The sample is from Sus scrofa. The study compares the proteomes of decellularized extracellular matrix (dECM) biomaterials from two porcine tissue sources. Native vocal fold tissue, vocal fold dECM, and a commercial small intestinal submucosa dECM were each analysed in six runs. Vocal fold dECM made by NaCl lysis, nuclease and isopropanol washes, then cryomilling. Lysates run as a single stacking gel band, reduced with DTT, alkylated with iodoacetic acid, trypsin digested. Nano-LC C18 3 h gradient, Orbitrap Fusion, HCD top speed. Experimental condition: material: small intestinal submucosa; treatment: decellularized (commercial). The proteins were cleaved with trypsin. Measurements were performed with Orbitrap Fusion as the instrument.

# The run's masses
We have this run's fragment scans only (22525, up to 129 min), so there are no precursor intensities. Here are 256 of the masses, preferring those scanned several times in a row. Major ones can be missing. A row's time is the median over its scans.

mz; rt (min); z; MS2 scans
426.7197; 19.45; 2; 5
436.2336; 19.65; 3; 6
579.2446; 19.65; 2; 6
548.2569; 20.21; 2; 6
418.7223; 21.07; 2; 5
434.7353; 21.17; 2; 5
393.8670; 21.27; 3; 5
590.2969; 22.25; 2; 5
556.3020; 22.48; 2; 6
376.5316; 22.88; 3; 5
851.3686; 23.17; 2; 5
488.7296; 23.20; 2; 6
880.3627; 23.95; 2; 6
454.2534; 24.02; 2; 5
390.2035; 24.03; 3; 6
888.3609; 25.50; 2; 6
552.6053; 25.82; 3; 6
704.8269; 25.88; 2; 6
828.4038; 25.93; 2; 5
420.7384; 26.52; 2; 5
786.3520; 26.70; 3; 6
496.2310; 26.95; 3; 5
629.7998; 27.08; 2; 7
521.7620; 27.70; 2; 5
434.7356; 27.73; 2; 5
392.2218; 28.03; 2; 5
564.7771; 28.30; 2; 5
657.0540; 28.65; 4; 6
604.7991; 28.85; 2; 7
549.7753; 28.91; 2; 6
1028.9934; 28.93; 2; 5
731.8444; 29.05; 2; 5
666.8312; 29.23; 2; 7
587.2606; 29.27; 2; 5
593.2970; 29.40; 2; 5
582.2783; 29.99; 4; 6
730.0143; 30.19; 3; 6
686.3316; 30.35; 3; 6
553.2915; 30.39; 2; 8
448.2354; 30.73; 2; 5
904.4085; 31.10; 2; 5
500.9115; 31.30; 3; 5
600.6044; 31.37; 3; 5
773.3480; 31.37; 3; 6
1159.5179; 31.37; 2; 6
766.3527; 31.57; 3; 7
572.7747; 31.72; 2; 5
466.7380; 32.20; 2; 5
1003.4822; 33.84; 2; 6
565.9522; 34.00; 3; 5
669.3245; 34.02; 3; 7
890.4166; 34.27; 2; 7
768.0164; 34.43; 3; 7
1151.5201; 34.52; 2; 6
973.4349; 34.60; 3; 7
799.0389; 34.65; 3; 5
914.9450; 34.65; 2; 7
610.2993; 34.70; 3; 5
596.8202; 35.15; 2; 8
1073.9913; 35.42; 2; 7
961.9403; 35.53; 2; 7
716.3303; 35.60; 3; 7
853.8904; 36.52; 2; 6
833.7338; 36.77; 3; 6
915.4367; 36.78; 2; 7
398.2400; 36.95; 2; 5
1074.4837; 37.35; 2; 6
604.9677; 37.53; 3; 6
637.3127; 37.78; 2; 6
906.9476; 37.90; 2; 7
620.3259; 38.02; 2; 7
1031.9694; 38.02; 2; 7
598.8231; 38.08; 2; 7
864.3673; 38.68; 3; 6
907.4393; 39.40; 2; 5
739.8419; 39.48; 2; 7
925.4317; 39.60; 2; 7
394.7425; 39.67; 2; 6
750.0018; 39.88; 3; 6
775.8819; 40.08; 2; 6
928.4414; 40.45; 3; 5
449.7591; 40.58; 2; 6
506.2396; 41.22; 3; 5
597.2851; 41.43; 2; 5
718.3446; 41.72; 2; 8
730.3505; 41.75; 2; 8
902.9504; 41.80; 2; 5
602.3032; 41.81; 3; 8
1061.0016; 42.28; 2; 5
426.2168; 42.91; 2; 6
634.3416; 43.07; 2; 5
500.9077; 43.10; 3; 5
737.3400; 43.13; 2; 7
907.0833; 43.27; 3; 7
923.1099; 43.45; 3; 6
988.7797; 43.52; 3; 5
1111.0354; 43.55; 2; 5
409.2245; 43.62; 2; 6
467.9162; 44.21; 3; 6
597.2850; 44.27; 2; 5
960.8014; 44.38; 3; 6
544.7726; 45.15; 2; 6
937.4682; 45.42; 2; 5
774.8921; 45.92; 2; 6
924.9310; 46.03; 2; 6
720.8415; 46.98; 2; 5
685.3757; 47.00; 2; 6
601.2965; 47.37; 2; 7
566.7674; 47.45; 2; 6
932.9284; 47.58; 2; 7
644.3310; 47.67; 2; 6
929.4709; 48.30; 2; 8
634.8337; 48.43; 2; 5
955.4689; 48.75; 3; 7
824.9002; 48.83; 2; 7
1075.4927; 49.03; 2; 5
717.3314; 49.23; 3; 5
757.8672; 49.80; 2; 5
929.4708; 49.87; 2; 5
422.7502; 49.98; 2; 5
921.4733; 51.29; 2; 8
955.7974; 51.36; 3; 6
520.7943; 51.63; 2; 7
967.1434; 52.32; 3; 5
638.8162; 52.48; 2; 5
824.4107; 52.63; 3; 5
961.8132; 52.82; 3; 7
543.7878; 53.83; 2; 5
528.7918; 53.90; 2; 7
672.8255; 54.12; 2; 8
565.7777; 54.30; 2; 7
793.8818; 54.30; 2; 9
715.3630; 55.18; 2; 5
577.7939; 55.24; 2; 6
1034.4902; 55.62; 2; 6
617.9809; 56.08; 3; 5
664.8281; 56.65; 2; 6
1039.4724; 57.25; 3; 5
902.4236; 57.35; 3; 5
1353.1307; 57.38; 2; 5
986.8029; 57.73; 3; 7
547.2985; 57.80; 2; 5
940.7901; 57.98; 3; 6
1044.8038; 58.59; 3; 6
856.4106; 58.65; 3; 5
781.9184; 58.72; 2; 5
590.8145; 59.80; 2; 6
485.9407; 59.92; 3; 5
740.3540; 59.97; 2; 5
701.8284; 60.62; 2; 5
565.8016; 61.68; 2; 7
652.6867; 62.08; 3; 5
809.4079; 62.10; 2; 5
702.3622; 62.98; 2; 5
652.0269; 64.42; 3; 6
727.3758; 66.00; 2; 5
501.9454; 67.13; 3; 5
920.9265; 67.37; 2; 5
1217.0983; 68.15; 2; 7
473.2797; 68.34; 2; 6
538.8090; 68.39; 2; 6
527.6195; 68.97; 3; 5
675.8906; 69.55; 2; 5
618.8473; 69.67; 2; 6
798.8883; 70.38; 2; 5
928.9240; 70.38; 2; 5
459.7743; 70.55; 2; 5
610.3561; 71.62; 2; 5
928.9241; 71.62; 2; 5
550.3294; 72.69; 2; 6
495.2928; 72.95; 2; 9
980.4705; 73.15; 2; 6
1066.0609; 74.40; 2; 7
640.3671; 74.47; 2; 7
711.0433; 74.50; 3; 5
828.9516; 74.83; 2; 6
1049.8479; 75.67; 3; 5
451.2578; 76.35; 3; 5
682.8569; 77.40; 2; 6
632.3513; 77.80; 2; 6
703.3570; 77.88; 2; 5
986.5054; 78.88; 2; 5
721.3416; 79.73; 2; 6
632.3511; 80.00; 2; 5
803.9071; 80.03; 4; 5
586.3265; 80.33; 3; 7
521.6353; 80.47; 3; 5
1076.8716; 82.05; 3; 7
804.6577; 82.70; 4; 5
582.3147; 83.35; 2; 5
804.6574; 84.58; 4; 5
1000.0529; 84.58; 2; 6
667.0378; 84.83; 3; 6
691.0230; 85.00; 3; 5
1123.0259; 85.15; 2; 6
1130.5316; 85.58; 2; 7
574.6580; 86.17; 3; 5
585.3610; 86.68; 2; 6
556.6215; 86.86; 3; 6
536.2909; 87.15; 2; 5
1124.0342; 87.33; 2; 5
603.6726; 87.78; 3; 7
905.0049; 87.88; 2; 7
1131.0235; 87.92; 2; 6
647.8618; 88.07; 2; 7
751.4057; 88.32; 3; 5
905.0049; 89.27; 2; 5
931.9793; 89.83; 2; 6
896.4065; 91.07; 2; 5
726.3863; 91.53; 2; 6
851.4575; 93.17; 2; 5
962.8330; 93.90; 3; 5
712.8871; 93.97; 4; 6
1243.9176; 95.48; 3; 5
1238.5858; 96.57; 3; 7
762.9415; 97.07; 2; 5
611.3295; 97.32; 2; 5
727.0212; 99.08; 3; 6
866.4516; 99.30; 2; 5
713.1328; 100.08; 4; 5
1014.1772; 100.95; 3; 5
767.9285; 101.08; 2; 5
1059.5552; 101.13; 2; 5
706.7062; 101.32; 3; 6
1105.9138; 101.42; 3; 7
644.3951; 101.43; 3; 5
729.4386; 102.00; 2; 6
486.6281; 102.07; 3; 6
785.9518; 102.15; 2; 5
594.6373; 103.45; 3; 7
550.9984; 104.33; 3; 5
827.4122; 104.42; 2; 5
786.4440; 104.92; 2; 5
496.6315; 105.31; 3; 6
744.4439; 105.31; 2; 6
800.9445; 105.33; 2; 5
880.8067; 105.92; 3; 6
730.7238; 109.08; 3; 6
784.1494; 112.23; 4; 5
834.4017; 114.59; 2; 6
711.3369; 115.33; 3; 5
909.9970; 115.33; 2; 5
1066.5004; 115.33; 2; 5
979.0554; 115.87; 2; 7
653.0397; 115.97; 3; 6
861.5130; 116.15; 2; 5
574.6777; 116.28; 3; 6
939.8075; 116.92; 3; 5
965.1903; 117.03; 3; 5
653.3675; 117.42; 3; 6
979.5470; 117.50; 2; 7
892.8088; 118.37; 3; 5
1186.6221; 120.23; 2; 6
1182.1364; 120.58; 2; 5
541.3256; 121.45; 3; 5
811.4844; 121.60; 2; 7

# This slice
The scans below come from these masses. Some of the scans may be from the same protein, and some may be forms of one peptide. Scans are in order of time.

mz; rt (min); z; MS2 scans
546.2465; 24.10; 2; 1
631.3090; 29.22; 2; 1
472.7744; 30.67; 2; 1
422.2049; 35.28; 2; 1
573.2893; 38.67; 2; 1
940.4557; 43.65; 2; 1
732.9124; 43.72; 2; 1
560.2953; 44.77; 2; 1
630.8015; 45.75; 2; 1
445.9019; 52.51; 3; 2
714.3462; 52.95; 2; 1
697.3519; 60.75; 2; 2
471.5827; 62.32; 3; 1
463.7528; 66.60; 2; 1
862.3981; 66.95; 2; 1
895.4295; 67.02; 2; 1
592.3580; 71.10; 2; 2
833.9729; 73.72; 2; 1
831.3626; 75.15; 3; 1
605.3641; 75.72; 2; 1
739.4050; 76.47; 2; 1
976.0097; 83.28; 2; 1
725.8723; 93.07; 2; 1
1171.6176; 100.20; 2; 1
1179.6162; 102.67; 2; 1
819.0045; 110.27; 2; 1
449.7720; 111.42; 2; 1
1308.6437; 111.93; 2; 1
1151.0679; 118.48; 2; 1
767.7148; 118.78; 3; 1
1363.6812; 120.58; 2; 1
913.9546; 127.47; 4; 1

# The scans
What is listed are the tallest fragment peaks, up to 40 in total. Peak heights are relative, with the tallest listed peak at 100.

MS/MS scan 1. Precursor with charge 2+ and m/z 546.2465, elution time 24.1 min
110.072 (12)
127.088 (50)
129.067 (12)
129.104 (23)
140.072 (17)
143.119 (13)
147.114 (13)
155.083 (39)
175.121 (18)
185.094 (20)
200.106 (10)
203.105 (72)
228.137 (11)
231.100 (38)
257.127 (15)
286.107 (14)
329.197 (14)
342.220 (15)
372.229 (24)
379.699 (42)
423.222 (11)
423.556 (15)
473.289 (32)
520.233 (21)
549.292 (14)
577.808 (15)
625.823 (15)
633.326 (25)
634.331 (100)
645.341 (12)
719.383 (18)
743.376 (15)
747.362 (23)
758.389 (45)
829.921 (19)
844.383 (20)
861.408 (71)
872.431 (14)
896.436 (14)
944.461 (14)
Plausible peptides:
* TENLNDEEK (95%)
Source protein: Lymphocyte cytosolic protein 1 (LCP1, A0A4X1SET8)
Assignments: 129.104 y1-H2O; 147.114 y1; 203.105 a2; 231.100 b2; 520.233 y4; 747.362 y6; 844.383 y7-NH3; 861.408 y7

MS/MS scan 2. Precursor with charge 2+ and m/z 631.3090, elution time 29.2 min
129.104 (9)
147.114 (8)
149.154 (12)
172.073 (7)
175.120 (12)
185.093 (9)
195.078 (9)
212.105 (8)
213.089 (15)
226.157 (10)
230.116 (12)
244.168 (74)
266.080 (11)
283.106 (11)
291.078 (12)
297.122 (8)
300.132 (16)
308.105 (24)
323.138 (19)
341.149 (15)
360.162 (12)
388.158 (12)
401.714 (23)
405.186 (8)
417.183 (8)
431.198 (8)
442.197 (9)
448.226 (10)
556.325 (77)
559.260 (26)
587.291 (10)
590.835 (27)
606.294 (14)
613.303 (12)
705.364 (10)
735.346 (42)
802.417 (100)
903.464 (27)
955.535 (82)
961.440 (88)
Plausible peptides:
* ETQTPVM[Dioxidation]AQPK (90%)
Source protein: Cytoplasmic dynein 1 intermediate chain 2 (DYNC1I2, A0A8D1YZQ7)
Assignments: 129.104 y1-H2O; 147.114 y1; 213.089 b2-H2O; 226.157 y2-H2O; 244.168 y2; 341.149 b3-H2O; 360.162 int PVM[Dioxidation]; 401.714 y7^2; 431.198 int PVM[Dioxidation]A; 442.197 b4-H2O; 559.260 int PVM[Dioxidation]AQ; 606.294 y5; 705.364 y6; 802.417 y7; 903.464 y8

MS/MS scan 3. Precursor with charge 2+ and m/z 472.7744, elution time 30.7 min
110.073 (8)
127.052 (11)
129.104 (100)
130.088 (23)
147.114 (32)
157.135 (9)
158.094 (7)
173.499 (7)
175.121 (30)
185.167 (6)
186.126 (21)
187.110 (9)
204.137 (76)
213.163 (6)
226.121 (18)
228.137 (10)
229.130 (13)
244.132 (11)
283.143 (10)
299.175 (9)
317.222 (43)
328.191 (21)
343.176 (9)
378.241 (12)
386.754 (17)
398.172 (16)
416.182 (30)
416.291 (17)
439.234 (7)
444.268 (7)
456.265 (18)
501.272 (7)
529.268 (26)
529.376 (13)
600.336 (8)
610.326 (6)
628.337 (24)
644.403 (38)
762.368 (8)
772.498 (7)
Plausible peptides:
* GDKDIVIGK (99%)
Source protein: Fibrinogen alpha chain (A0A8D1JIP8)
Assignments: 129.104 y1-H2O; 130.088 y1-NH3; 147.114 y1; 185.167 int IV-CO; 186.126 y2-H2O; 187.110 y2-NH3; 204.137 y2; 213.163 int IV; 244.132 int DK; 283.143 b3-H2O; 317.222 y3; 328.191 int DIV; 378.241 y7-NH3^2; 386.754 y7^2; 398.172 b4-H2O; 416.182 b4; 416.291 y4; 444.268 y8^2; 501.272 a5; 529.268 b5; 529.376 y5; 610.326 b6-H2O; 628.337 b6; 644.403 y6; 772.498 y7

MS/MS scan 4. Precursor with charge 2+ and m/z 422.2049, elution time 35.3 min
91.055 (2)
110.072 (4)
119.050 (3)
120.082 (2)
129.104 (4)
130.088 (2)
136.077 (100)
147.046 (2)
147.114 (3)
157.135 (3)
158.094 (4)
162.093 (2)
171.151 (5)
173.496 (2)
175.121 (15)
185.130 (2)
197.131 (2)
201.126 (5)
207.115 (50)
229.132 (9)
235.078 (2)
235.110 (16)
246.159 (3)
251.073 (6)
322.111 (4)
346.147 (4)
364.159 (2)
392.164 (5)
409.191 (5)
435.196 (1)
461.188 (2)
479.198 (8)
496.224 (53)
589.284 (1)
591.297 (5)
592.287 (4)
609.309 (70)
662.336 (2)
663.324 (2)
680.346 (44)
Plausible peptides:
* YAISM[Dioxidation]AR (90%)
Source protein: Lymphocyte cytosolic protein 1 (LCP1, A0A4X1SET8)
Assignments: 136.077 Imm-Y; 157.135 int AI-CO; 158.094 y1-NH3; 175.121 y1; 185.130 int AI; 201.126 int IS; 207.115 a2; 229.132 y2-NH3; 235.078 int M[Dioxidation]A; 235.110 b2; 246.159 y2; 251.073 int SM[Dioxidation]; 322.111 int SM[Dioxidation]A; 346.147 int ISM[Dioxidation]-H2O; 364.159 int ISM[Dioxidation]; 392.164 y3-NH3; 409.191 y3; 435.196 int AISM[Dioxidation]; 479.198 y4-NH3; 496.224 y4; 591.297 y5-H2O; 592.287 y5-NH3; 609.309 y5; 662.336 y6-H2O; 663.324 y6-NH3; 680.346 y6

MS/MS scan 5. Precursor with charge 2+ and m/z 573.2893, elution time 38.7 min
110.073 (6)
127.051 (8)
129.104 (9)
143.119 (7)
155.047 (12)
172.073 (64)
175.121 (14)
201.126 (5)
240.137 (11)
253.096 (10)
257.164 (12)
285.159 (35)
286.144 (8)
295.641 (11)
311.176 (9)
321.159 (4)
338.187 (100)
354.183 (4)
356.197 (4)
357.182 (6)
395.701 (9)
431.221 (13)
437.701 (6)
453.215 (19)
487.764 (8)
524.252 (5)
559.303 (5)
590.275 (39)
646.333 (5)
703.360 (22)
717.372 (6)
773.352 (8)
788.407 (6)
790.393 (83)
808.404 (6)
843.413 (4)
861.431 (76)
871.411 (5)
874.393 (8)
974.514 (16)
Plausible peptides:
* GNLASIHDYR (99%)
Source protein: C-type lectin domain-containing protein (LOC110255185, I3LEF9)
Assignments: 110.073 Imm-H; 155.047 b2-NH3; 172.073 b2; 175.121 y1; 201.126 int SI; 253.096 int HD; 257.164 a3; 285.159 b3; 321.159 y2-NH3; 338.187 y2; 356.197 b4; 395.701 y6^2; 431.221 y7^2; 453.215 y3; 487.764 y8^2; 590.275 y4; 703.360 y5; 790.393 y6; 808.404 b8; 843.413 y7-H2O; 861.431 y7; 974.514 y8

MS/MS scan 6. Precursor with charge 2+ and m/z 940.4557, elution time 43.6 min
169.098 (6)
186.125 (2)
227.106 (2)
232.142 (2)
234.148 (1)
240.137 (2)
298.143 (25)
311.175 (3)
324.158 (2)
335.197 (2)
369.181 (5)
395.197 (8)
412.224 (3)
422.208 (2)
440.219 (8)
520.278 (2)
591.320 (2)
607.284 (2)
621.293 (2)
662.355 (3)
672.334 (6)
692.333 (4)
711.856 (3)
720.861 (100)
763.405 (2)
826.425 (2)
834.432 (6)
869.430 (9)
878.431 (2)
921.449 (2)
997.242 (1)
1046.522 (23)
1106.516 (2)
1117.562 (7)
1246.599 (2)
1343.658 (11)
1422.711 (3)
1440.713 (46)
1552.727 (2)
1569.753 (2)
Plausible peptides:
* AAPAEPPEAPDATAAGGATSK (99%)
Source protein: Triokinase/FMN cyclase (TKFC, F1RKQ4)
Assignments: 169.098 int AP; 227.106 int EP; 234.148 y2; 240.137 b3; 298.143 int PAE; 311.175 b4; 324.158 int EPP; 335.197 y3; 369.181 int APAE; 395.197 int PAEP; 412.224 a5; 422.208 b5-H2O; 440.219 b5; 520.278 y6; 591.320 y7; 607.284 int PPEAPD; 621.293 int PAEPPE; 662.355 y8; 672.334 y15^2; 711.856 y16-H2O^2; 720.861 y16^2; 763.405 y9; 869.430 y19^2; 1046.522 y12; 1117.562 y13; 1246.599 y14; 1343.658 y15; 1422.711 y16-H2O; 1440.713 y16; 1552.727 y17-NH3; 1569.753 y17

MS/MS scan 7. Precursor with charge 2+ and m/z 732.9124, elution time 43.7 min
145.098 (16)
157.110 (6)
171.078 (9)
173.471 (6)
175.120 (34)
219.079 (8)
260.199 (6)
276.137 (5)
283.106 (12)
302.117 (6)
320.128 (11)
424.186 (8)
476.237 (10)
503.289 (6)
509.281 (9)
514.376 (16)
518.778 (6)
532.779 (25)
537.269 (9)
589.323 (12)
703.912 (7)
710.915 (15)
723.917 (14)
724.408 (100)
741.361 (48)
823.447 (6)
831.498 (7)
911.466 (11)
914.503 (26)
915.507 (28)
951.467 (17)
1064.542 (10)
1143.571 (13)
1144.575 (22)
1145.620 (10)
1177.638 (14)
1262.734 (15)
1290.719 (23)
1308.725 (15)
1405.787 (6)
Plausible peptides:
* RYQK[Carboxymethyl]STELLIR (70%)
* other (30%)
Source protein: Histone H3.3 (H3-3A, Q71LE2), if the peptide is right
Assignments: 157.110 y1-H2O; 175.120 y1; 476.237 b7^2; 514.376 y4; 532.779 b8^2; 589.323 b9^2; 723.917 precursor-H2O^2; 724.408 precursor-NH3^2; 831.498 y7; 951.467 b7; 1064.542 b8; 1177.638 b9; 1290.719 b10; 1308.725 y10

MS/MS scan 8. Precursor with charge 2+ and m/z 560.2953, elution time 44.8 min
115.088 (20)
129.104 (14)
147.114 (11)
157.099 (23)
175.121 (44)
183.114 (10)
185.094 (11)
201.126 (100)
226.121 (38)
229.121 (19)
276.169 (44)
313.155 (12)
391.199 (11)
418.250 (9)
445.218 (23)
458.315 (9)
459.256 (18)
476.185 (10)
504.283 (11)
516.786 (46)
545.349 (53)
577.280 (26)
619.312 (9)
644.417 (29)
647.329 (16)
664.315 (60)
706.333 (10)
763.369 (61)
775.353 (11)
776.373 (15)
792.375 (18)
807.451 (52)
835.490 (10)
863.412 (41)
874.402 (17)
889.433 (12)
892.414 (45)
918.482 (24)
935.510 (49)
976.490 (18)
Plausible peptides:
* SPQM[Dioxidation]VSAIVR (90%)
Source protein: Catenin beta 1 (CTNNB1, F6QAP1)
Assignments: 157.099 a2; 175.121 y1; 185.094 b2; 313.155 b3; 458.315 y4; 459.256 y8-H2O^2; 476.185 b4; 516.786 y9^2; 545.349 y5; 644.417 y6; 807.451 y7; 918.482 y8-NH3; 935.510 y8

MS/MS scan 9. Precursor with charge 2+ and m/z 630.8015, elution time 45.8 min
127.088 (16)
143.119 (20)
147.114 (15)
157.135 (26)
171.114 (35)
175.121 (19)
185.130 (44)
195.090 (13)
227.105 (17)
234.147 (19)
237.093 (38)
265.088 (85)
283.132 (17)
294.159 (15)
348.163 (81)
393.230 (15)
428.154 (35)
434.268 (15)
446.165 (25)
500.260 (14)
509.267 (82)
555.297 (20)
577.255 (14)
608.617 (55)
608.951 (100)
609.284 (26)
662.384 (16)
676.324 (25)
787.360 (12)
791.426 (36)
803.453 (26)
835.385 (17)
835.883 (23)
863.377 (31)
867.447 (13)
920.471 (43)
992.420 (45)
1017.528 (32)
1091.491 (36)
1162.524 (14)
Plausible peptides:
* GDAPEEEVSLSK (99%)
Source protein: Liver carboxylesterase (Q29550)
Assignments: 147.114 y1; 234.147 y2; 434.268 y4; 500.260 y9-H2O^2; 509.267 y9^2; 662.384 y6; 791.426 y7; 920.471 y8; 1017.528 y9

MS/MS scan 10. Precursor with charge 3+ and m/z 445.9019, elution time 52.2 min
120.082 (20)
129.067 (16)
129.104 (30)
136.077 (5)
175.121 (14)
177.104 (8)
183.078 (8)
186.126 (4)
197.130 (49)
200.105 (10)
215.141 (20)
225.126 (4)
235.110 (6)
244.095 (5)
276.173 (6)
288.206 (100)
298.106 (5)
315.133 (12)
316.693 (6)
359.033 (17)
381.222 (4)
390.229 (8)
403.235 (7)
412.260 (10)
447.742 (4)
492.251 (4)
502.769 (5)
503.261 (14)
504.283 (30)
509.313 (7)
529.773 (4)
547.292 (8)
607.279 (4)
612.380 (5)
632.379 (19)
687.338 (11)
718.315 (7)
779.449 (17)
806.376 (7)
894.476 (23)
Plausible peptides:
* EIAQDFKTDLR (99%)
Source protein: Histone H3.3 (H3-3A, Q71LE2)
Assignments: 120.082 Imm-F; 175.121 y1; 200.105 int AQ; 215.141 a2; 225.126 b2-H2O; 244.095 int QD; 276.173 int FK; 288.206 y2; 315.133 int AQD; 316.693 y5^2; 381.222 y6-H2O^2; 390.229 y6^2; 403.235 y3; 447.742 y7^2; 492.251 int DFKT; 502.769 y8-H2O^2; 503.261 y8-NH3^2; 504.283 y4; 547.292 y9^2; 632.379 y5; 779.449 y6; 894.476 y7

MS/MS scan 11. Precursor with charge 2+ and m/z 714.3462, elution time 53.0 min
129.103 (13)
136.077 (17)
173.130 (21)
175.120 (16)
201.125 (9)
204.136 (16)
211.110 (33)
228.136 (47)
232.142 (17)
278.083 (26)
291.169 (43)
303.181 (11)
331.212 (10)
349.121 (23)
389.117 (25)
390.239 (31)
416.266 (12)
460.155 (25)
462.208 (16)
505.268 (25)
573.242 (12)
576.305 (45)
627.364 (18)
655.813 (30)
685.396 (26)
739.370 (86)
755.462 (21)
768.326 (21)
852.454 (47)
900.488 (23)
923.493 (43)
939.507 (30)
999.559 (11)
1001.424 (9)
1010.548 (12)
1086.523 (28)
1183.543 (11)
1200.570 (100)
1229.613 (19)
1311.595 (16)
Plausible peptides:
* VQNM[Dioxidation]ALYADVSGK (90%)
Source protein: Translocon-associated protein subunit delta (SSR4, A0A8D1G4K6)
Assignments: 129.103 y1-H2O; 136.077 Imm-Y; 204.136 y2; 211.110 b2-NH3; 228.136 b2; 278.083 int NM[Dioxidation]; 291.169 y3; 349.121 int NM[Dioxidation]A; 390.239 y4; 462.208 int NM[Dioxidation]AL; 505.268 y5; 576.305 y6; 655.813 y12-H2O^2; 739.370 y7; 852.454 y8; 923.493 y9; 1086.523 y10; 1183.543 y11-NH3; 1200.570 y11; 1311.595 y12-NH3

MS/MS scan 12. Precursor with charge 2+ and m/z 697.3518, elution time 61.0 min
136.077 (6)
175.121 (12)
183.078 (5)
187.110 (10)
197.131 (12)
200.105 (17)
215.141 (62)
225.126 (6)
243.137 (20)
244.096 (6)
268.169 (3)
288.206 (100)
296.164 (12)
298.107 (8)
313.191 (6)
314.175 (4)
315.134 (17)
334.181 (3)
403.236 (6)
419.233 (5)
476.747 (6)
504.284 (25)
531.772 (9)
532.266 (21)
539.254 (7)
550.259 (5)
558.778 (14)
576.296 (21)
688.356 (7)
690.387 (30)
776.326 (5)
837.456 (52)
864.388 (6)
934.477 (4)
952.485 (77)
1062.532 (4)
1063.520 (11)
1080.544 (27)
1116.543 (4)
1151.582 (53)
Compared with scan 10, this peptide measures about 58.01 Da heavier. Shared peaks include scan 10's y1, y2, y3 and y4. Shifted by that mass, divided by the ion's charge: that scan's y5 to 690.387, y6 to 837.456, y6^2 to 419.233, y7 to 952.485, y7^2 to 476.747.
Plausible peptides:
* EIAQDFK[Carboxymethyl]TDLR (75%)
* other (25%)
Source protein: Histone H3.3 (H3-3A, Q71LE2), if the peptide is right
Assignments: 175.121 y1; 200.105 int AQ; 215.141 a2; 225.126 b2-H2O; 243.137 b2; 244.096 int QD; 288.206 y2; 296.164 b3-H2O; 313.191 int IAQ; 314.175 b3; 315.134 int AQD; 334.181 int FK[Carboxymethyl]; 403.236 y3; 419.233 y6^2; 476.747 y7^2; 504.284 y4; 531.772 y8-H2O^2; 532.266 y8-NH3^2; 539.254 b5-H2O; 550.259 int DFK[Carboxymethyl]T; 576.296 y9^2; 688.356 precursor-H2O^2; 690.387 y5; 837.456 y6; 934.477 y7-H2O; 952.485 y7; 1062.532 y8-H2O; 1063.520 y8-NH3; 1080.544 y8; 1151.582 y9

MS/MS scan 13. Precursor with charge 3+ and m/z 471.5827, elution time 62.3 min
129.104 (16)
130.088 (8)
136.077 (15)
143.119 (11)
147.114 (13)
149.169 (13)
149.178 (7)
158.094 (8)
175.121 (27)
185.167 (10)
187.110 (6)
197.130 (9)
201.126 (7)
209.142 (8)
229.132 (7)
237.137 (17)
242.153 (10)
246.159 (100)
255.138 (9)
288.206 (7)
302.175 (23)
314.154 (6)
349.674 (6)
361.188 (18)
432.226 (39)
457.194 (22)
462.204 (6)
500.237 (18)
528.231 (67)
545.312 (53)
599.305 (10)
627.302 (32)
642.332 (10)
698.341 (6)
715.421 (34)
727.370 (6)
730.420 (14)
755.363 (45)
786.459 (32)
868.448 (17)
Plausible peptides:
* HVGM[Dioxidation]AVAGLLADAR (85%)
* other (15%)
Source protein: Proteasome subunit alpha type (PSMA3, A0A8D1FZC6)
Assignments: 158.094 y1-NH3; 175.121 y1; 209.142 a2; 229.132 y2-NH3; 237.137 b2; 242.153 int AVA; 246.159 y2; 314.154 b6^2; 349.674 b7^2; 361.188 y3; 432.226 y4; 457.194 b4; 500.237 a5; 528.231 b5; 545.312 y5; 599.305 a6; 627.302 b6; 698.341 b7; 715.421 y7; 727.370 a8; 755.363 b8; 786.459 y8; 868.448 b9

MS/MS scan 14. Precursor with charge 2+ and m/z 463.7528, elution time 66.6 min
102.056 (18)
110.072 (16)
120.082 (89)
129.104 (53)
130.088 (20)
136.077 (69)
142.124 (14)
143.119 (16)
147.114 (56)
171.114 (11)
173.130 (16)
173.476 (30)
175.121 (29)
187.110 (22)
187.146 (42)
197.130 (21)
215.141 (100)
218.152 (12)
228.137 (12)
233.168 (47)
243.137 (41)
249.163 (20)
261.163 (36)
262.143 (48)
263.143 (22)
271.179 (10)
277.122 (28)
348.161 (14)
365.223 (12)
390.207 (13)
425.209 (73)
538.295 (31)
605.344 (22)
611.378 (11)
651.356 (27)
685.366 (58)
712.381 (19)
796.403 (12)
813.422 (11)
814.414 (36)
Plausible peptides:
* LTAFEFAK (99%)
Source protein: Estradiol 17-beta-dehydrogenase 11 (LOC100520923, A0A8D1AY99)
Assignments: 102.056 Imm-E; 120.082 Imm-F; 129.104 y1-H2O; 130.088 y1-NH3; 147.114 y1; 187.146 a2; 197.130 b2-H2O; 215.141 b2; 218.152 y2; 348.161 int AFE; 365.223 y3; 712.381 y6; 796.403 y7-NH3; 813.422 y7

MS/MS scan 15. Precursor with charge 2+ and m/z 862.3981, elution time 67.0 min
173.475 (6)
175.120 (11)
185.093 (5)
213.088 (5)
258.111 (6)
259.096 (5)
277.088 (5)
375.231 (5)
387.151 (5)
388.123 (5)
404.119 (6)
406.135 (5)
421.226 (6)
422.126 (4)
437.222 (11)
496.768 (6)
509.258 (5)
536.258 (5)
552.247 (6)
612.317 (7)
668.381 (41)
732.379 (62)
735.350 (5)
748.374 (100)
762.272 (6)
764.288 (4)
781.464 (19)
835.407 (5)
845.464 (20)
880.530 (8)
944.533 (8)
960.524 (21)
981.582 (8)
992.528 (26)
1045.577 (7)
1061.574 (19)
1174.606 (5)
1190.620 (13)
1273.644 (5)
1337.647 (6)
Plausible peptides:
* GAEEM[Oxidation]ETVIPVDVM[Dioxidation]R (90%)
Source protein: Parkinson disease protein 7 homolog (PARK7, Q0R678)
Assignments: 175.120 y1; 258.111 b3; 387.151 b4; 437.222 y3; 552.247 y4; 748.374 y6; 764.288 b7; 960.524 y8; 1061.574 y9; 1190.620 y10; 1337.647 y11

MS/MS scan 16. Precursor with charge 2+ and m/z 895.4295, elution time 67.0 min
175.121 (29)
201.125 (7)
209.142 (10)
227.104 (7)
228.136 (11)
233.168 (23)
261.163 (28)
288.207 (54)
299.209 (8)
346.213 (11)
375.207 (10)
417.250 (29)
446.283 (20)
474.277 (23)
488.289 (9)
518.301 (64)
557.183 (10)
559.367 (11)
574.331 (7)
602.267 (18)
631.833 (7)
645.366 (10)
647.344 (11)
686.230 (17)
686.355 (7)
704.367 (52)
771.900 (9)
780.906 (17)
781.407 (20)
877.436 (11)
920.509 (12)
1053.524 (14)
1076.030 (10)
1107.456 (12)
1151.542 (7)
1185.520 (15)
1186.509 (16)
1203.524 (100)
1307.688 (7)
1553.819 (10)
Plausible peptides:
* IFVGGIPHNC[Trioxidation]GETELR (85%)
* other (15%)
Source protein: DAZ-associated protein 1 (DAZAP1, A0A8D0LQX3)
Assignments: 175.121 y1; 228.136 int GGI; 233.168 a2; 261.163 b2; 288.207 y2; 417.250 b4; 446.283 a5; 474.277 b5; 518.301 y4; 557.183 int PHNC[Trioxidation]G; 602.267 y10^2; 647.344 y5; 686.230 int PHNC[Trioxidation]GE; 686.355 y6-H2O; 704.367 y6; 1185.520 y10-H2O; 1203.524 y10

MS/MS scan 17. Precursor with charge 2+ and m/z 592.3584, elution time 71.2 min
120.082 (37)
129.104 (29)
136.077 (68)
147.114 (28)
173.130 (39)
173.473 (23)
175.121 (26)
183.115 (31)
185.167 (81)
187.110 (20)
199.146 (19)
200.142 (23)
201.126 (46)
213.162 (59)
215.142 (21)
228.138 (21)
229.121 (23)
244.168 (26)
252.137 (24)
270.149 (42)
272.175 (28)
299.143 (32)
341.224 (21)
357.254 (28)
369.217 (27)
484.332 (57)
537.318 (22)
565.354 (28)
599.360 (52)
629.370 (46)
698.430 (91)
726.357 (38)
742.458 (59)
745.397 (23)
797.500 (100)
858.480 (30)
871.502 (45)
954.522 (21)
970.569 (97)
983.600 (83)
Plausible peptides:
* VTSVVVDIVPR (99%)
Source protein: Acylamino-acid-releasing enzyme (APEH, P19205)
Assignments: 173.130 a2; 175.121 y1; 183.115 b2-H2O; 201.126 b2; 270.149 b3-H2O; 272.175 y2; 369.217 b4-H2O; 484.332 y4; 599.360 y5; 698.430 y6; 797.500 y7; 983.600 y9

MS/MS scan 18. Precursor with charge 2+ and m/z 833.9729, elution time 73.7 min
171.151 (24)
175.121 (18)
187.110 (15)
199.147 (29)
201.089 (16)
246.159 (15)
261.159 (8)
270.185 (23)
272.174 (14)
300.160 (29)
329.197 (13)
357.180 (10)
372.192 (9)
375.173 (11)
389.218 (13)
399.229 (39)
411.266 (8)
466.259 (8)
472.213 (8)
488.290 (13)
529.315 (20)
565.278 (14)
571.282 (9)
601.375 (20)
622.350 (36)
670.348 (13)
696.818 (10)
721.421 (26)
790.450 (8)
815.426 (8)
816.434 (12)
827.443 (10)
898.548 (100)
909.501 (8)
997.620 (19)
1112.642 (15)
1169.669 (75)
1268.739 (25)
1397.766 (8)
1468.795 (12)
Plausible peptides:
* VVAEVGDVPTVLVQNK (99%)
Source protein: Ras-related protein Rab-23 (F1RZV2)
Assignments: 171.151 a2; 199.147 b2; 201.089 int AE; 261.159 y2; 270.185 b3; 300.160 int VAE; 357.180 int AEVG; 372.192 y3-NH3; 389.218 y3; 399.229 b4; 411.266 int PTVL; 488.290 y4; 601.375 y5; 670.348 b7; 898.548 y8; 997.620 y9; 1112.642 y10; 1169.669 y11; 1268.739 y12; 1397.766 y13

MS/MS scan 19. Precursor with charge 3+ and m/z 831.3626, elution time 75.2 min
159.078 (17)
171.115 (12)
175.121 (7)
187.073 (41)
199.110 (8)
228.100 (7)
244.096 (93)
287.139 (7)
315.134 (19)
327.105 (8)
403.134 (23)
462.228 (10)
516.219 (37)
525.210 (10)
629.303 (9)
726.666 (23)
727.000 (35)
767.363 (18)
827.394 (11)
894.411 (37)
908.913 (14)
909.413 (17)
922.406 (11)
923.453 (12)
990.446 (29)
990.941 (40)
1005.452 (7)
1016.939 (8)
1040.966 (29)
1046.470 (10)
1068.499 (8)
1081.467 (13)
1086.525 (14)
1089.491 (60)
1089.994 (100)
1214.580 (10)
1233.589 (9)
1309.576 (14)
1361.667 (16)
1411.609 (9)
Plausible peptides:
* DAGAPTYM[Dioxidation]YEFQYRPSFSSDK (90%)
Source protein: Liver carboxylesterase (Q29550)
Assignments: 159.078 a2; 171.115 int PT-CO; 187.073 b2; 199.110 int PT; 244.096 b3; 287.139 a4; 315.134 b4; 327.105 int YM[Dioxidation]; 462.228 y8^2; 525.210 int PTYM[Dioxidation]; 767.363 y7; 827.394 y13^2; 908.913 y14^2; 909.413 y14^2 M+1; 923.453 y8; 990.446 y15^2; 990.941 y15^2 M+1; 1040.966 y16^2; 1068.499 y9-H2O; 1086.525 y9; 1089.491 y17^2; 1089.994 y17^2 M+1; 1214.580 y10; 1361.667 y11

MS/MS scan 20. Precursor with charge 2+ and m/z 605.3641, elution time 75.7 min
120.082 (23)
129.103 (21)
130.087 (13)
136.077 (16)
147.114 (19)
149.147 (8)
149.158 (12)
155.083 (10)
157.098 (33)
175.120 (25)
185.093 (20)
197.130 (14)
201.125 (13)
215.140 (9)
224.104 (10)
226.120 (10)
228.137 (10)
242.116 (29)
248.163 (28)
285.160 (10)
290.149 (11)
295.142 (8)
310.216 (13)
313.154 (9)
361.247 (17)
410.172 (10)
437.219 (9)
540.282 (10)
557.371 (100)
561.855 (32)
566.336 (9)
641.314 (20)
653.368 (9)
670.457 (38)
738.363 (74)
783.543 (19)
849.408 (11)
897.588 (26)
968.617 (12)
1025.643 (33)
Plausible peptides:
* SPGANLLPVLTK (99%)
Source protein: Triokinase/FMN cyclase (TKFC, F1RKQ4)
Assignments: 129.103 y1-H2O; 130.087 y1-NH3; 147.114 y1; 155.083 int PG; 157.098 a2; 185.093 b2; 197.130 int PV; 215.140 int LT; 224.104 b3-H2O; 226.120 int PGA; 228.137 int NL; 242.116 b3; 248.163 y2; 285.160 a4; 295.142 b4-H2O; 310.216 int LPV; 313.154 b4; 361.247 y3; 410.172 b5-NH3; 540.282 b6; 557.371 y5; 561.855 y11^2; 566.336 int PGANLL; 653.368 b7; 670.457 y6; 783.543 y7; 897.588 y8; 968.617 y9; 1025.643 y10

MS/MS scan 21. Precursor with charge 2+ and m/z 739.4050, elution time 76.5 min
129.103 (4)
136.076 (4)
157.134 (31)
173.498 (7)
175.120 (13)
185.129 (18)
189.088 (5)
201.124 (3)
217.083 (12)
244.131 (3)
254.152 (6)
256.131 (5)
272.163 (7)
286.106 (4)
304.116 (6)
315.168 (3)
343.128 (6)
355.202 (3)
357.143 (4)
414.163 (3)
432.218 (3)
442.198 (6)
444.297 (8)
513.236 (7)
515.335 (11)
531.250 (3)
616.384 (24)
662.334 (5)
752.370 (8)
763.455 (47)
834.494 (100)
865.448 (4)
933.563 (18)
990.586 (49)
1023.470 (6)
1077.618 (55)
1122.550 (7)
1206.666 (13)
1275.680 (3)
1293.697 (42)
Plausible peptides:
* AISESGVAFTAGLVR (99%)
Source protein: a variant or close relative of Liver carboxylesterase (Q29550)
Assignments: 157.134 a2; 175.120 y1; 185.129 b2; 189.088 int SE-CO; 201.124 int IS; 217.083 int SE; 244.131 int SGV; 254.152 b3-H2O; 272.163 b3; 286.106 int SES-H2O; 304.116 int SES; 315.168 int SGVA; 444.297 y4; 515.335 y5; 616.384 y6; 763.455 y7; 834.494 y8; 933.563 y9; 990.586 y10; 1077.618 y11; 1206.666 y12; 1275.680 y13-H2O; 1293.697 y13

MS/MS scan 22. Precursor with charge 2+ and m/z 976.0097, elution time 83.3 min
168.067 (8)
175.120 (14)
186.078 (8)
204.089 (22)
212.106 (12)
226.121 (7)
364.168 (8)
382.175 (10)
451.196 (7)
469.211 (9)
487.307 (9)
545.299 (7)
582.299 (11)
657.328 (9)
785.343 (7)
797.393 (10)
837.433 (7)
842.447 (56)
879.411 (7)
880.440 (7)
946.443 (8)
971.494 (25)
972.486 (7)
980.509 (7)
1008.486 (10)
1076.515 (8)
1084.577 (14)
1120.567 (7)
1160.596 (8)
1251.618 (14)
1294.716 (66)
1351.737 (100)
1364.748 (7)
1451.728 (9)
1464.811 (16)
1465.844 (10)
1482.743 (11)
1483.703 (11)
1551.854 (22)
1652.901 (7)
Plausible peptides:
* NPSTSLGPLLEPEEVVNR (99%)
Source protein: Estradiol 17-beta-dehydrogenase 11 (LOC100520923, A0A8D1AY99)
Assignments: 175.120 y1; 212.106 b2; 382.175 b4-H2O; 469.211 b5-H2O; 487.307 y4; 582.299 b6-H2O; 657.328 b7; 842.447 y7; 971.494 y8; 1084.577 y9; 1294.716 y11; 1351.737 y12; 1464.811 y13; 1551.854 y14; 1652.901 y15

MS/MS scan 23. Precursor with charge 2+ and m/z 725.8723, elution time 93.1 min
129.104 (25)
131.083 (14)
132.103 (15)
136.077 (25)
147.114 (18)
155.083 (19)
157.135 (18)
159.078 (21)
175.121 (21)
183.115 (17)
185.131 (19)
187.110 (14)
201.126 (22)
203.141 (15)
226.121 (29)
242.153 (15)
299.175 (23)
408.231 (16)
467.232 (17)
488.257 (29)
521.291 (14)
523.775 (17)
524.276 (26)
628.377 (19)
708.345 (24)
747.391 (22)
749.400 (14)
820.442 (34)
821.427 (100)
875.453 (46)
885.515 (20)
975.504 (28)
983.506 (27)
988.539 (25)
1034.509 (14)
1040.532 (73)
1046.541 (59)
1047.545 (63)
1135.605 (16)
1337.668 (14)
Plausible peptides:
* IN[Deamidated]SFIQNAIC[Carboxymethyl]LR (95%)
Source protein: C-type lectin domain-containing protein (LOC110255185, I3LEF9)
Assignments: 175.121 y1; 201.126 a2; 747.391 y6; 875.453 y7; 988.539 y8; 1135.605 y9; 1337.668 y11

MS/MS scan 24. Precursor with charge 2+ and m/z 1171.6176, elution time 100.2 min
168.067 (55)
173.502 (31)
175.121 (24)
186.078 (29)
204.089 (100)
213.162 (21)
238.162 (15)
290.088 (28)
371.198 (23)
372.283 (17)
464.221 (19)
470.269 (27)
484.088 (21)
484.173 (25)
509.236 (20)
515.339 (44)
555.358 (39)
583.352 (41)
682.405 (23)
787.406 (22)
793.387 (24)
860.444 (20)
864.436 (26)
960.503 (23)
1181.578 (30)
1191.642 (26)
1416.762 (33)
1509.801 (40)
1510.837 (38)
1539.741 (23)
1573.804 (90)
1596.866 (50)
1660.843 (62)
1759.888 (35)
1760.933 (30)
Plausible peptides:
* LVEAGIVSPGDLDLVM[Oxidation]SDGLGLR (90%)
Source protein: a variant or close relative of Lambda-crystallin homolog (CRYL1, Q8SQ26)
Assignments: 175.121 y1; 213.162 b2; 371.198 int EAGI; 470.269 b5; 515.339 y5; 555.358 a6; 583.352 b6; 787.406 y15^2; 864.436 y8; 1509.801 y15-CH4SO; 1573.804 y15; 1660.843 y16; 1759.888 y17

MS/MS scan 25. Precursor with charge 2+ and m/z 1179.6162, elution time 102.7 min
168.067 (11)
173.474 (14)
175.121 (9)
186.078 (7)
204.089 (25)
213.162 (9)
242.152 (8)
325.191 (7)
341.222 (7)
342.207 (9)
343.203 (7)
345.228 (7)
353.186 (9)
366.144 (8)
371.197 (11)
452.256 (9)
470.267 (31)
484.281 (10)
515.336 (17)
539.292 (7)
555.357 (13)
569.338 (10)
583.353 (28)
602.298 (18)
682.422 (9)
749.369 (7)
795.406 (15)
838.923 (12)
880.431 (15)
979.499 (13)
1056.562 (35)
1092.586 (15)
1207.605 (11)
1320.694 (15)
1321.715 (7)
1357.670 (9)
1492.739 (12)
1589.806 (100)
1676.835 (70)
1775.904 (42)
Relative to scan 24, this peptide measures about 16.00 Da heavier. Shared peaks include scan 24's b2, b5, b6, y1 and y5. Moved by the same mass, divided by the ion's charge: scan 24's y8 to 880.431, y15 to 1589.806, y15^2 to 795.406, y16 to 1676.835, y17 to 1775.904.
Plausible peptides:
* LVEAGIVSPGDLDLVM[Dioxidation]SDGLGLR (85%)
* other (15%)
Source protein: a variant or close relative of Lambda-crystallin homolog (CRYL1, Q8SQ26)
Assignments: 175.121 y1; 213.162 b2; 242.152 int AGI; 341.222 int AGIV; 342.207 b3; 345.228 y3; 371.197 int EAGI; 452.256 b5-H2O; 470.267 b5; 515.336 y5; 555.357 a6; 583.353 b6; 682.422 b7; 795.406 y15^2; 838.923 y16^2; 880.431 y8; 979.499 y9; 1092.586 y10; 1207.605 y11; 1320.694 y12; 1492.739 y14; 1589.806 y15; 1676.835 y16; 1775.904 y17

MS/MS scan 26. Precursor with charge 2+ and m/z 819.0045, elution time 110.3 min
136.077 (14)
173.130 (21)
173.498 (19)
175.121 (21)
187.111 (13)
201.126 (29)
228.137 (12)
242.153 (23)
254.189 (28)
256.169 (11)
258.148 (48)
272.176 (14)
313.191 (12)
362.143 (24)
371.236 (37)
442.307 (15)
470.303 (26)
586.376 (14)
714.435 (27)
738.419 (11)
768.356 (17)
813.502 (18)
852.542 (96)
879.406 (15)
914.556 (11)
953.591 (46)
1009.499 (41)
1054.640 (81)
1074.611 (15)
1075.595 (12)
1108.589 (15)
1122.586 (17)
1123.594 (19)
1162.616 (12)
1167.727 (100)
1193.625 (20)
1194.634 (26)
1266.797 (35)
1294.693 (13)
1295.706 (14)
Plausible peptides:
* SGLLVLTTPLASLVPR (99%)
Source protein: Bifunctional coenzyme A synthase (COASY, Q8MIR4)
Assignments: 173.130 int SL-CO; 175.121 y1; 201.126 int SL; 258.148 b3; 272.176 y2; 371.236 b4; 442.307 a5; 470.303 b5; 852.542 y8; 953.591 y9; 1054.640 y10; 1167.727 y11; 1266.797 y12

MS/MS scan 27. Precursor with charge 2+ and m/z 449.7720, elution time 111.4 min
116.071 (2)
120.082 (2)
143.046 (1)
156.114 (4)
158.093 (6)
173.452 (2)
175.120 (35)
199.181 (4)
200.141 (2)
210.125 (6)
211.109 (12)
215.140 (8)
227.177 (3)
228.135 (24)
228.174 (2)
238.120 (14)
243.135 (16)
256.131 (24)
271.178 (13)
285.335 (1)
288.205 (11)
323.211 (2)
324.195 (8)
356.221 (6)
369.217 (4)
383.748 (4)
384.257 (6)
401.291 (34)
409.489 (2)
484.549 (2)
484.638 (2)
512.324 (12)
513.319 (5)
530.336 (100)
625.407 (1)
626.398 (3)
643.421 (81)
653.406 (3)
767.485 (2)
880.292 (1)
Plausible peptides:
* [Formyl]-NIIELLR (85%)
* other (15%)
Source protein: Fibrinogen alpha chain (A0A8D1JIP8)
Assignments: 143.046 b1; 158.093 y1-NH3; 175.120 y1; 199.181 int II-CO; 215.140 int IE-CO; 227.177 int II; 228.135 a2; 238.120 b2-H2O; 243.135 int IE; 256.131 b2; 271.178 y2-NH3; 288.205 y2; 356.221 int IIE; 369.217 b3; 401.291 y3; 512.324 y4-H2O; 530.336 y4; 625.407 y5-H2O; 626.398 y5-NH3; 643.421 y5

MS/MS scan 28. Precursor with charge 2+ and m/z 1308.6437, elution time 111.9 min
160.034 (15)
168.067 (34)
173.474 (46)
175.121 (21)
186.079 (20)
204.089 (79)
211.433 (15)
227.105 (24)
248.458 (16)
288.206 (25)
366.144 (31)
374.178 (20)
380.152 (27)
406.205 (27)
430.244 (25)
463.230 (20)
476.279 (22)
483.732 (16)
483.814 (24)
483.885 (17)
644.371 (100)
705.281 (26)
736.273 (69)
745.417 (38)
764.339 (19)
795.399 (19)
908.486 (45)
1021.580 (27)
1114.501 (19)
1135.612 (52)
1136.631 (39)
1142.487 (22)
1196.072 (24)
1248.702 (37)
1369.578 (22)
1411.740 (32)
Plausible peptides:
* LIPEFSEDC[Carboxymethyl]LYLNIYTPADLTK (90%)
Source protein: a variant or close relative of Liver carboxylesterase (Q29550)
Assignments: 374.178 int PEF; 476.279 y4; 644.371 y6; 705.281 int PEFSED; 745.417 y7; 908.486 y8; 1021.580 y9; 1135.612 y10; 1248.702 y11

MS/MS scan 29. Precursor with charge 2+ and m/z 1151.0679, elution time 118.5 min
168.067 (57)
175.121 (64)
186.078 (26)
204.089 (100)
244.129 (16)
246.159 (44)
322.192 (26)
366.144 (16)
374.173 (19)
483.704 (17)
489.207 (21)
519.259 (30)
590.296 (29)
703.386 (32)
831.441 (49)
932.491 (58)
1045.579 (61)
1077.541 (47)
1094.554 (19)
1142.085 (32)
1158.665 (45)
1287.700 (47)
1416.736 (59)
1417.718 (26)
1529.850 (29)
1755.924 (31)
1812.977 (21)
Plausible peptides:
* FPEDGPELEEILTQLASADAR (99%)
Source protein: Dipeptidyl peptidase 3 (DPP3, A0A8D1Y2W8)
Assignments: 175.121 y1; 246.159 y2; 374.173 b3; 489.207 b4; 519.259 y5; 590.296 y6; 703.386 y7; 831.441 y8; 932.491 y9; 1045.579 y10; 1077.541 y20^2; 1142.085 precursor-H2O^2; 1158.665 y11; 1287.700 y12; 1416.736 y13; 1529.850 y14; 1755.924 y16; 1812.977 y17

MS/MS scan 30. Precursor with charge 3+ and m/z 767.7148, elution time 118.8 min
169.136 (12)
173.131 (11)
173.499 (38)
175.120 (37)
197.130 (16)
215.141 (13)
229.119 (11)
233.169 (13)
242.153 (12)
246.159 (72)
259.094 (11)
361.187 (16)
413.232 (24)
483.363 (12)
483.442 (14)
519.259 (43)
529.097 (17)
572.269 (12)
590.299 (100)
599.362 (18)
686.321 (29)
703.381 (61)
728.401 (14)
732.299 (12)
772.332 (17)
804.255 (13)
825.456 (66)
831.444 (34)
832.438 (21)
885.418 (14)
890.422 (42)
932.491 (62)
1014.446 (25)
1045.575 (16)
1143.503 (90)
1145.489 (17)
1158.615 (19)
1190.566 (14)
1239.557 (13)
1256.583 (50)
Same neutral mass as scan 29, at another charge and at about the same time. Recurring here: that scan's y1, y2, y5, y6, y7, y8, y9 and y10.
Plausible peptides:
* FPEDGPELEEILTQLASADAR (99%)
Source protein: Dipeptidyl peptidase 3 (DPP3, A0A8D1Y2W8)
Assignments: 175.120 y1; 197.130 int LT-H2O; 215.141 int LT; 242.153 int QL; 246.159 y2; 259.094 int EE; 361.187 y3; 519.259 y5; 590.299 y6; 703.381 y7; 772.332 b7; 831.444 y8; 885.418 b8; 932.491 y9; 1014.446 b9; 1045.575 y10; 1143.503 b10; 1256.583 b11

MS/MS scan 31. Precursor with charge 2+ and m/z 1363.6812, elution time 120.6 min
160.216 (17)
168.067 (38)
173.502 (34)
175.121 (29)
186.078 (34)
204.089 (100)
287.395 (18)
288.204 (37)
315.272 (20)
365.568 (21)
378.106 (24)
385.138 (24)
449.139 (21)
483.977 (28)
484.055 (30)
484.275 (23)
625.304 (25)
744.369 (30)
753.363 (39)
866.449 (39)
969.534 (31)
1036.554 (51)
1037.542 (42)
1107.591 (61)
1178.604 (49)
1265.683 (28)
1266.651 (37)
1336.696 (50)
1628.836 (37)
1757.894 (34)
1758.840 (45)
Plausible peptides:
* LEGSEVQLLEYEASAAGLIQSFSER (90%)
Source protein: Dipeptidyl peptidase 3 (DPP3, A0A8D1Y2W8)
Assignments: 175.121 y1; 625.304 y5; 753.363 y6; 866.449 y7; 969.534 b9; 1036.554 y9; 1107.591 y10; 1265.683 y12; 1336.696 y13; 1628.836 y15

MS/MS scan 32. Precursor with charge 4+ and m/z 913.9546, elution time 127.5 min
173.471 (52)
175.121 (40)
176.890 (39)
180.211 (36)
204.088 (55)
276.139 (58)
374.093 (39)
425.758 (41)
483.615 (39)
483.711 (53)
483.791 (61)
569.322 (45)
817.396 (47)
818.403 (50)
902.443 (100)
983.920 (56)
Plausible peptides:
* FQSAAIGALQEASEAYLVGLFEDTNLC[Carboxymethyl]AIHAK[Carboxymethyl]R (35%)
* other (65%)
Source protein: Histone H3.3 (H3-3A, Q71LE2), if the peptide is right
Assignments: 175.121 y1; 276.139 b2; 569.322 y4; 817.396 y13^2; 902.443 y15^2

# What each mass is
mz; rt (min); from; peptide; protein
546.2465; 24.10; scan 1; TENLNDEEK; LCP1
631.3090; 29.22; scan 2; ETQTPVM[Dioxidation]AQPK; DYNC1I2
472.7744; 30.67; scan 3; GDKDIVIGK; Fibrinogen alpha chain (A0A8D1JIP8)
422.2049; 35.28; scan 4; YAISM[Dioxidation]AR; LCP1
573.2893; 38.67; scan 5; GNLASIHDYR; C-type lectin domain-containing protein (I3LEF9)
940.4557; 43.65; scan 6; AAPAEPPEAPDATAAGGATSK; TKFC
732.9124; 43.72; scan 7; RYQK[Carboxymethyl]STELLIR (uncertain); H3-3A, if the peptide is right
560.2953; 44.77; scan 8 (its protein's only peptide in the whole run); SPQM[Dioxidation]VSAIVR; CTNNB1 (rests on one peptide)
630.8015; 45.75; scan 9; GDAPEEEVSLSK; Liver carboxylesterase (Q29550)
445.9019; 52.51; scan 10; EIAQDFKTDLR; H3-3A
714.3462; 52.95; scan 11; VQNM[Dioxidation]ALYADVSGK; SSR4
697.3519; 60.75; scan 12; EIAQDFK[Carboxymethyl]TDLR (uncertain); H3-3A, if the peptide is right
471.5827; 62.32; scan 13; HVGM[Dioxidation]AVAGLLADAR; PSMA3
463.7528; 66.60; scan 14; LTAFEFAK; Estradiol 17-beta-dehydrogenase 11 (A0A8D1AY99)
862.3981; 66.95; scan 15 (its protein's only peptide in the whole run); GAEEM[Oxidation]ETVIPVDVM[Dioxidation]R; PARK7 (rests on one peptide)
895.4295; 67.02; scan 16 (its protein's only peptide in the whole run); IFVGGIPHNC[Trioxidation]GETELR; DAZAP1 (rests on one peptide)
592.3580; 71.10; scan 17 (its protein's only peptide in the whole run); VTSVVVDIVPR; APEH (rests on one peptide)
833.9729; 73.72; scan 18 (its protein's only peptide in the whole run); VVAEVGDVPTVLVQNK; Ras-related protein Rab-23 (F1RZV2) (rests on one peptide)
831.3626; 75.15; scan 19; DAGAPTYM[Dioxidation]YEFQYRPSFSSDK; Liver carboxylesterase (Q29550)
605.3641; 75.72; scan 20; SPGANLLPVLTK; TKFC
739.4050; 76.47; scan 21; AISESGVAFTAGLVR; a variant or close relative of Liver carboxylesterase (Q29550)
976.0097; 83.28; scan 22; NPSTSLGPLLEPEEVVNR; Estradiol 17-beta-dehydrogenase 11 (A0A8D1AY99)
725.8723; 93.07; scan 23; IN[Deamidated]SFIQNAIC[Carboxymethyl]LR; C-type lectin domain-containing protein (I3LEF9)
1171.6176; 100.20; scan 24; LVEAGIVSPGDLDLVM[Oxidation]SDGLGLR; a variant or close relative of CRYL1
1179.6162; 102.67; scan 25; LVEAGIVSPGDLDLVM[Dioxidation]SDGLGLR; a variant or close relative of CRYL1
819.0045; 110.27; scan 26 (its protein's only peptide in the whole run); SGLLVLTTPLASLVPR; COASY (rests on one peptide)
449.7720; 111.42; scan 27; [Formyl]-NIIELLR; Fibrinogen alpha chain (A0A8D1JIP8)
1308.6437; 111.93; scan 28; LIPEFSEDC[Carboxymethyl]LYLNIYTPADLTK; a variant or close relative of Liver carboxylesterase (Q29550)
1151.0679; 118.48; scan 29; FPEDGPELEEILTQLASADAR; DPP3
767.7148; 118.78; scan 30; FPEDGPELEEILTQLASADAR; DPP3
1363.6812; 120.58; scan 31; LEGSEVQLLEYEASAAGLIQSFSER; DPP3
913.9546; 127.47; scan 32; FQSAAIGALQEASEAYLVGLFEDTNLC[Carboxymethyl]AIHAK[Carboxymethyl]R (only a guess); H3-3A, if the peptide is right

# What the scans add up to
- Scans 1 and 4: 2 peptides of Lymphocyte cytosolic protein 1 (LCP1, A0A4X1SET8). These scans cover residues 620-628 and 634-640 of its 676 residues.
- Scans 3 and 27: 2 peptides of Fibrinogen alpha chain (A0A8D1JIP8). These scans cover residues 109-115 and 503-511 of its 923 residues.
- Scans 5 and 23: 2 peptides of C-type lectin domain-containing protein (LOC110255185, I3LEF9). These scans cover residues 161-182 of its 252 residues.
- Scans 6 and 20: 2 peptides of Triokinase/FMN cyclase (TKFC, F1RKQ4). These scans cover residues 352-372 and 511-522 of its 579 residues.
- Scans 9, 19, 21 and 28: 4 peptides of Liver carboxylesterase (Q29550) or of its close relatives.
- Scans 14 and 22: 2 peptides of Estradiol 17-beta-dehydrogenase 11 (LOC100520923, A0A8D1AY99). These scans cover residues 51-58 and 228-245 of its 341 residues.
- Scans 29, 30 and 31: 2 peptides of Dipeptidyl peptidase 3 (DPP3, A0A8D1Y2W8). These scans cover residues 699-744 of its 757 residues.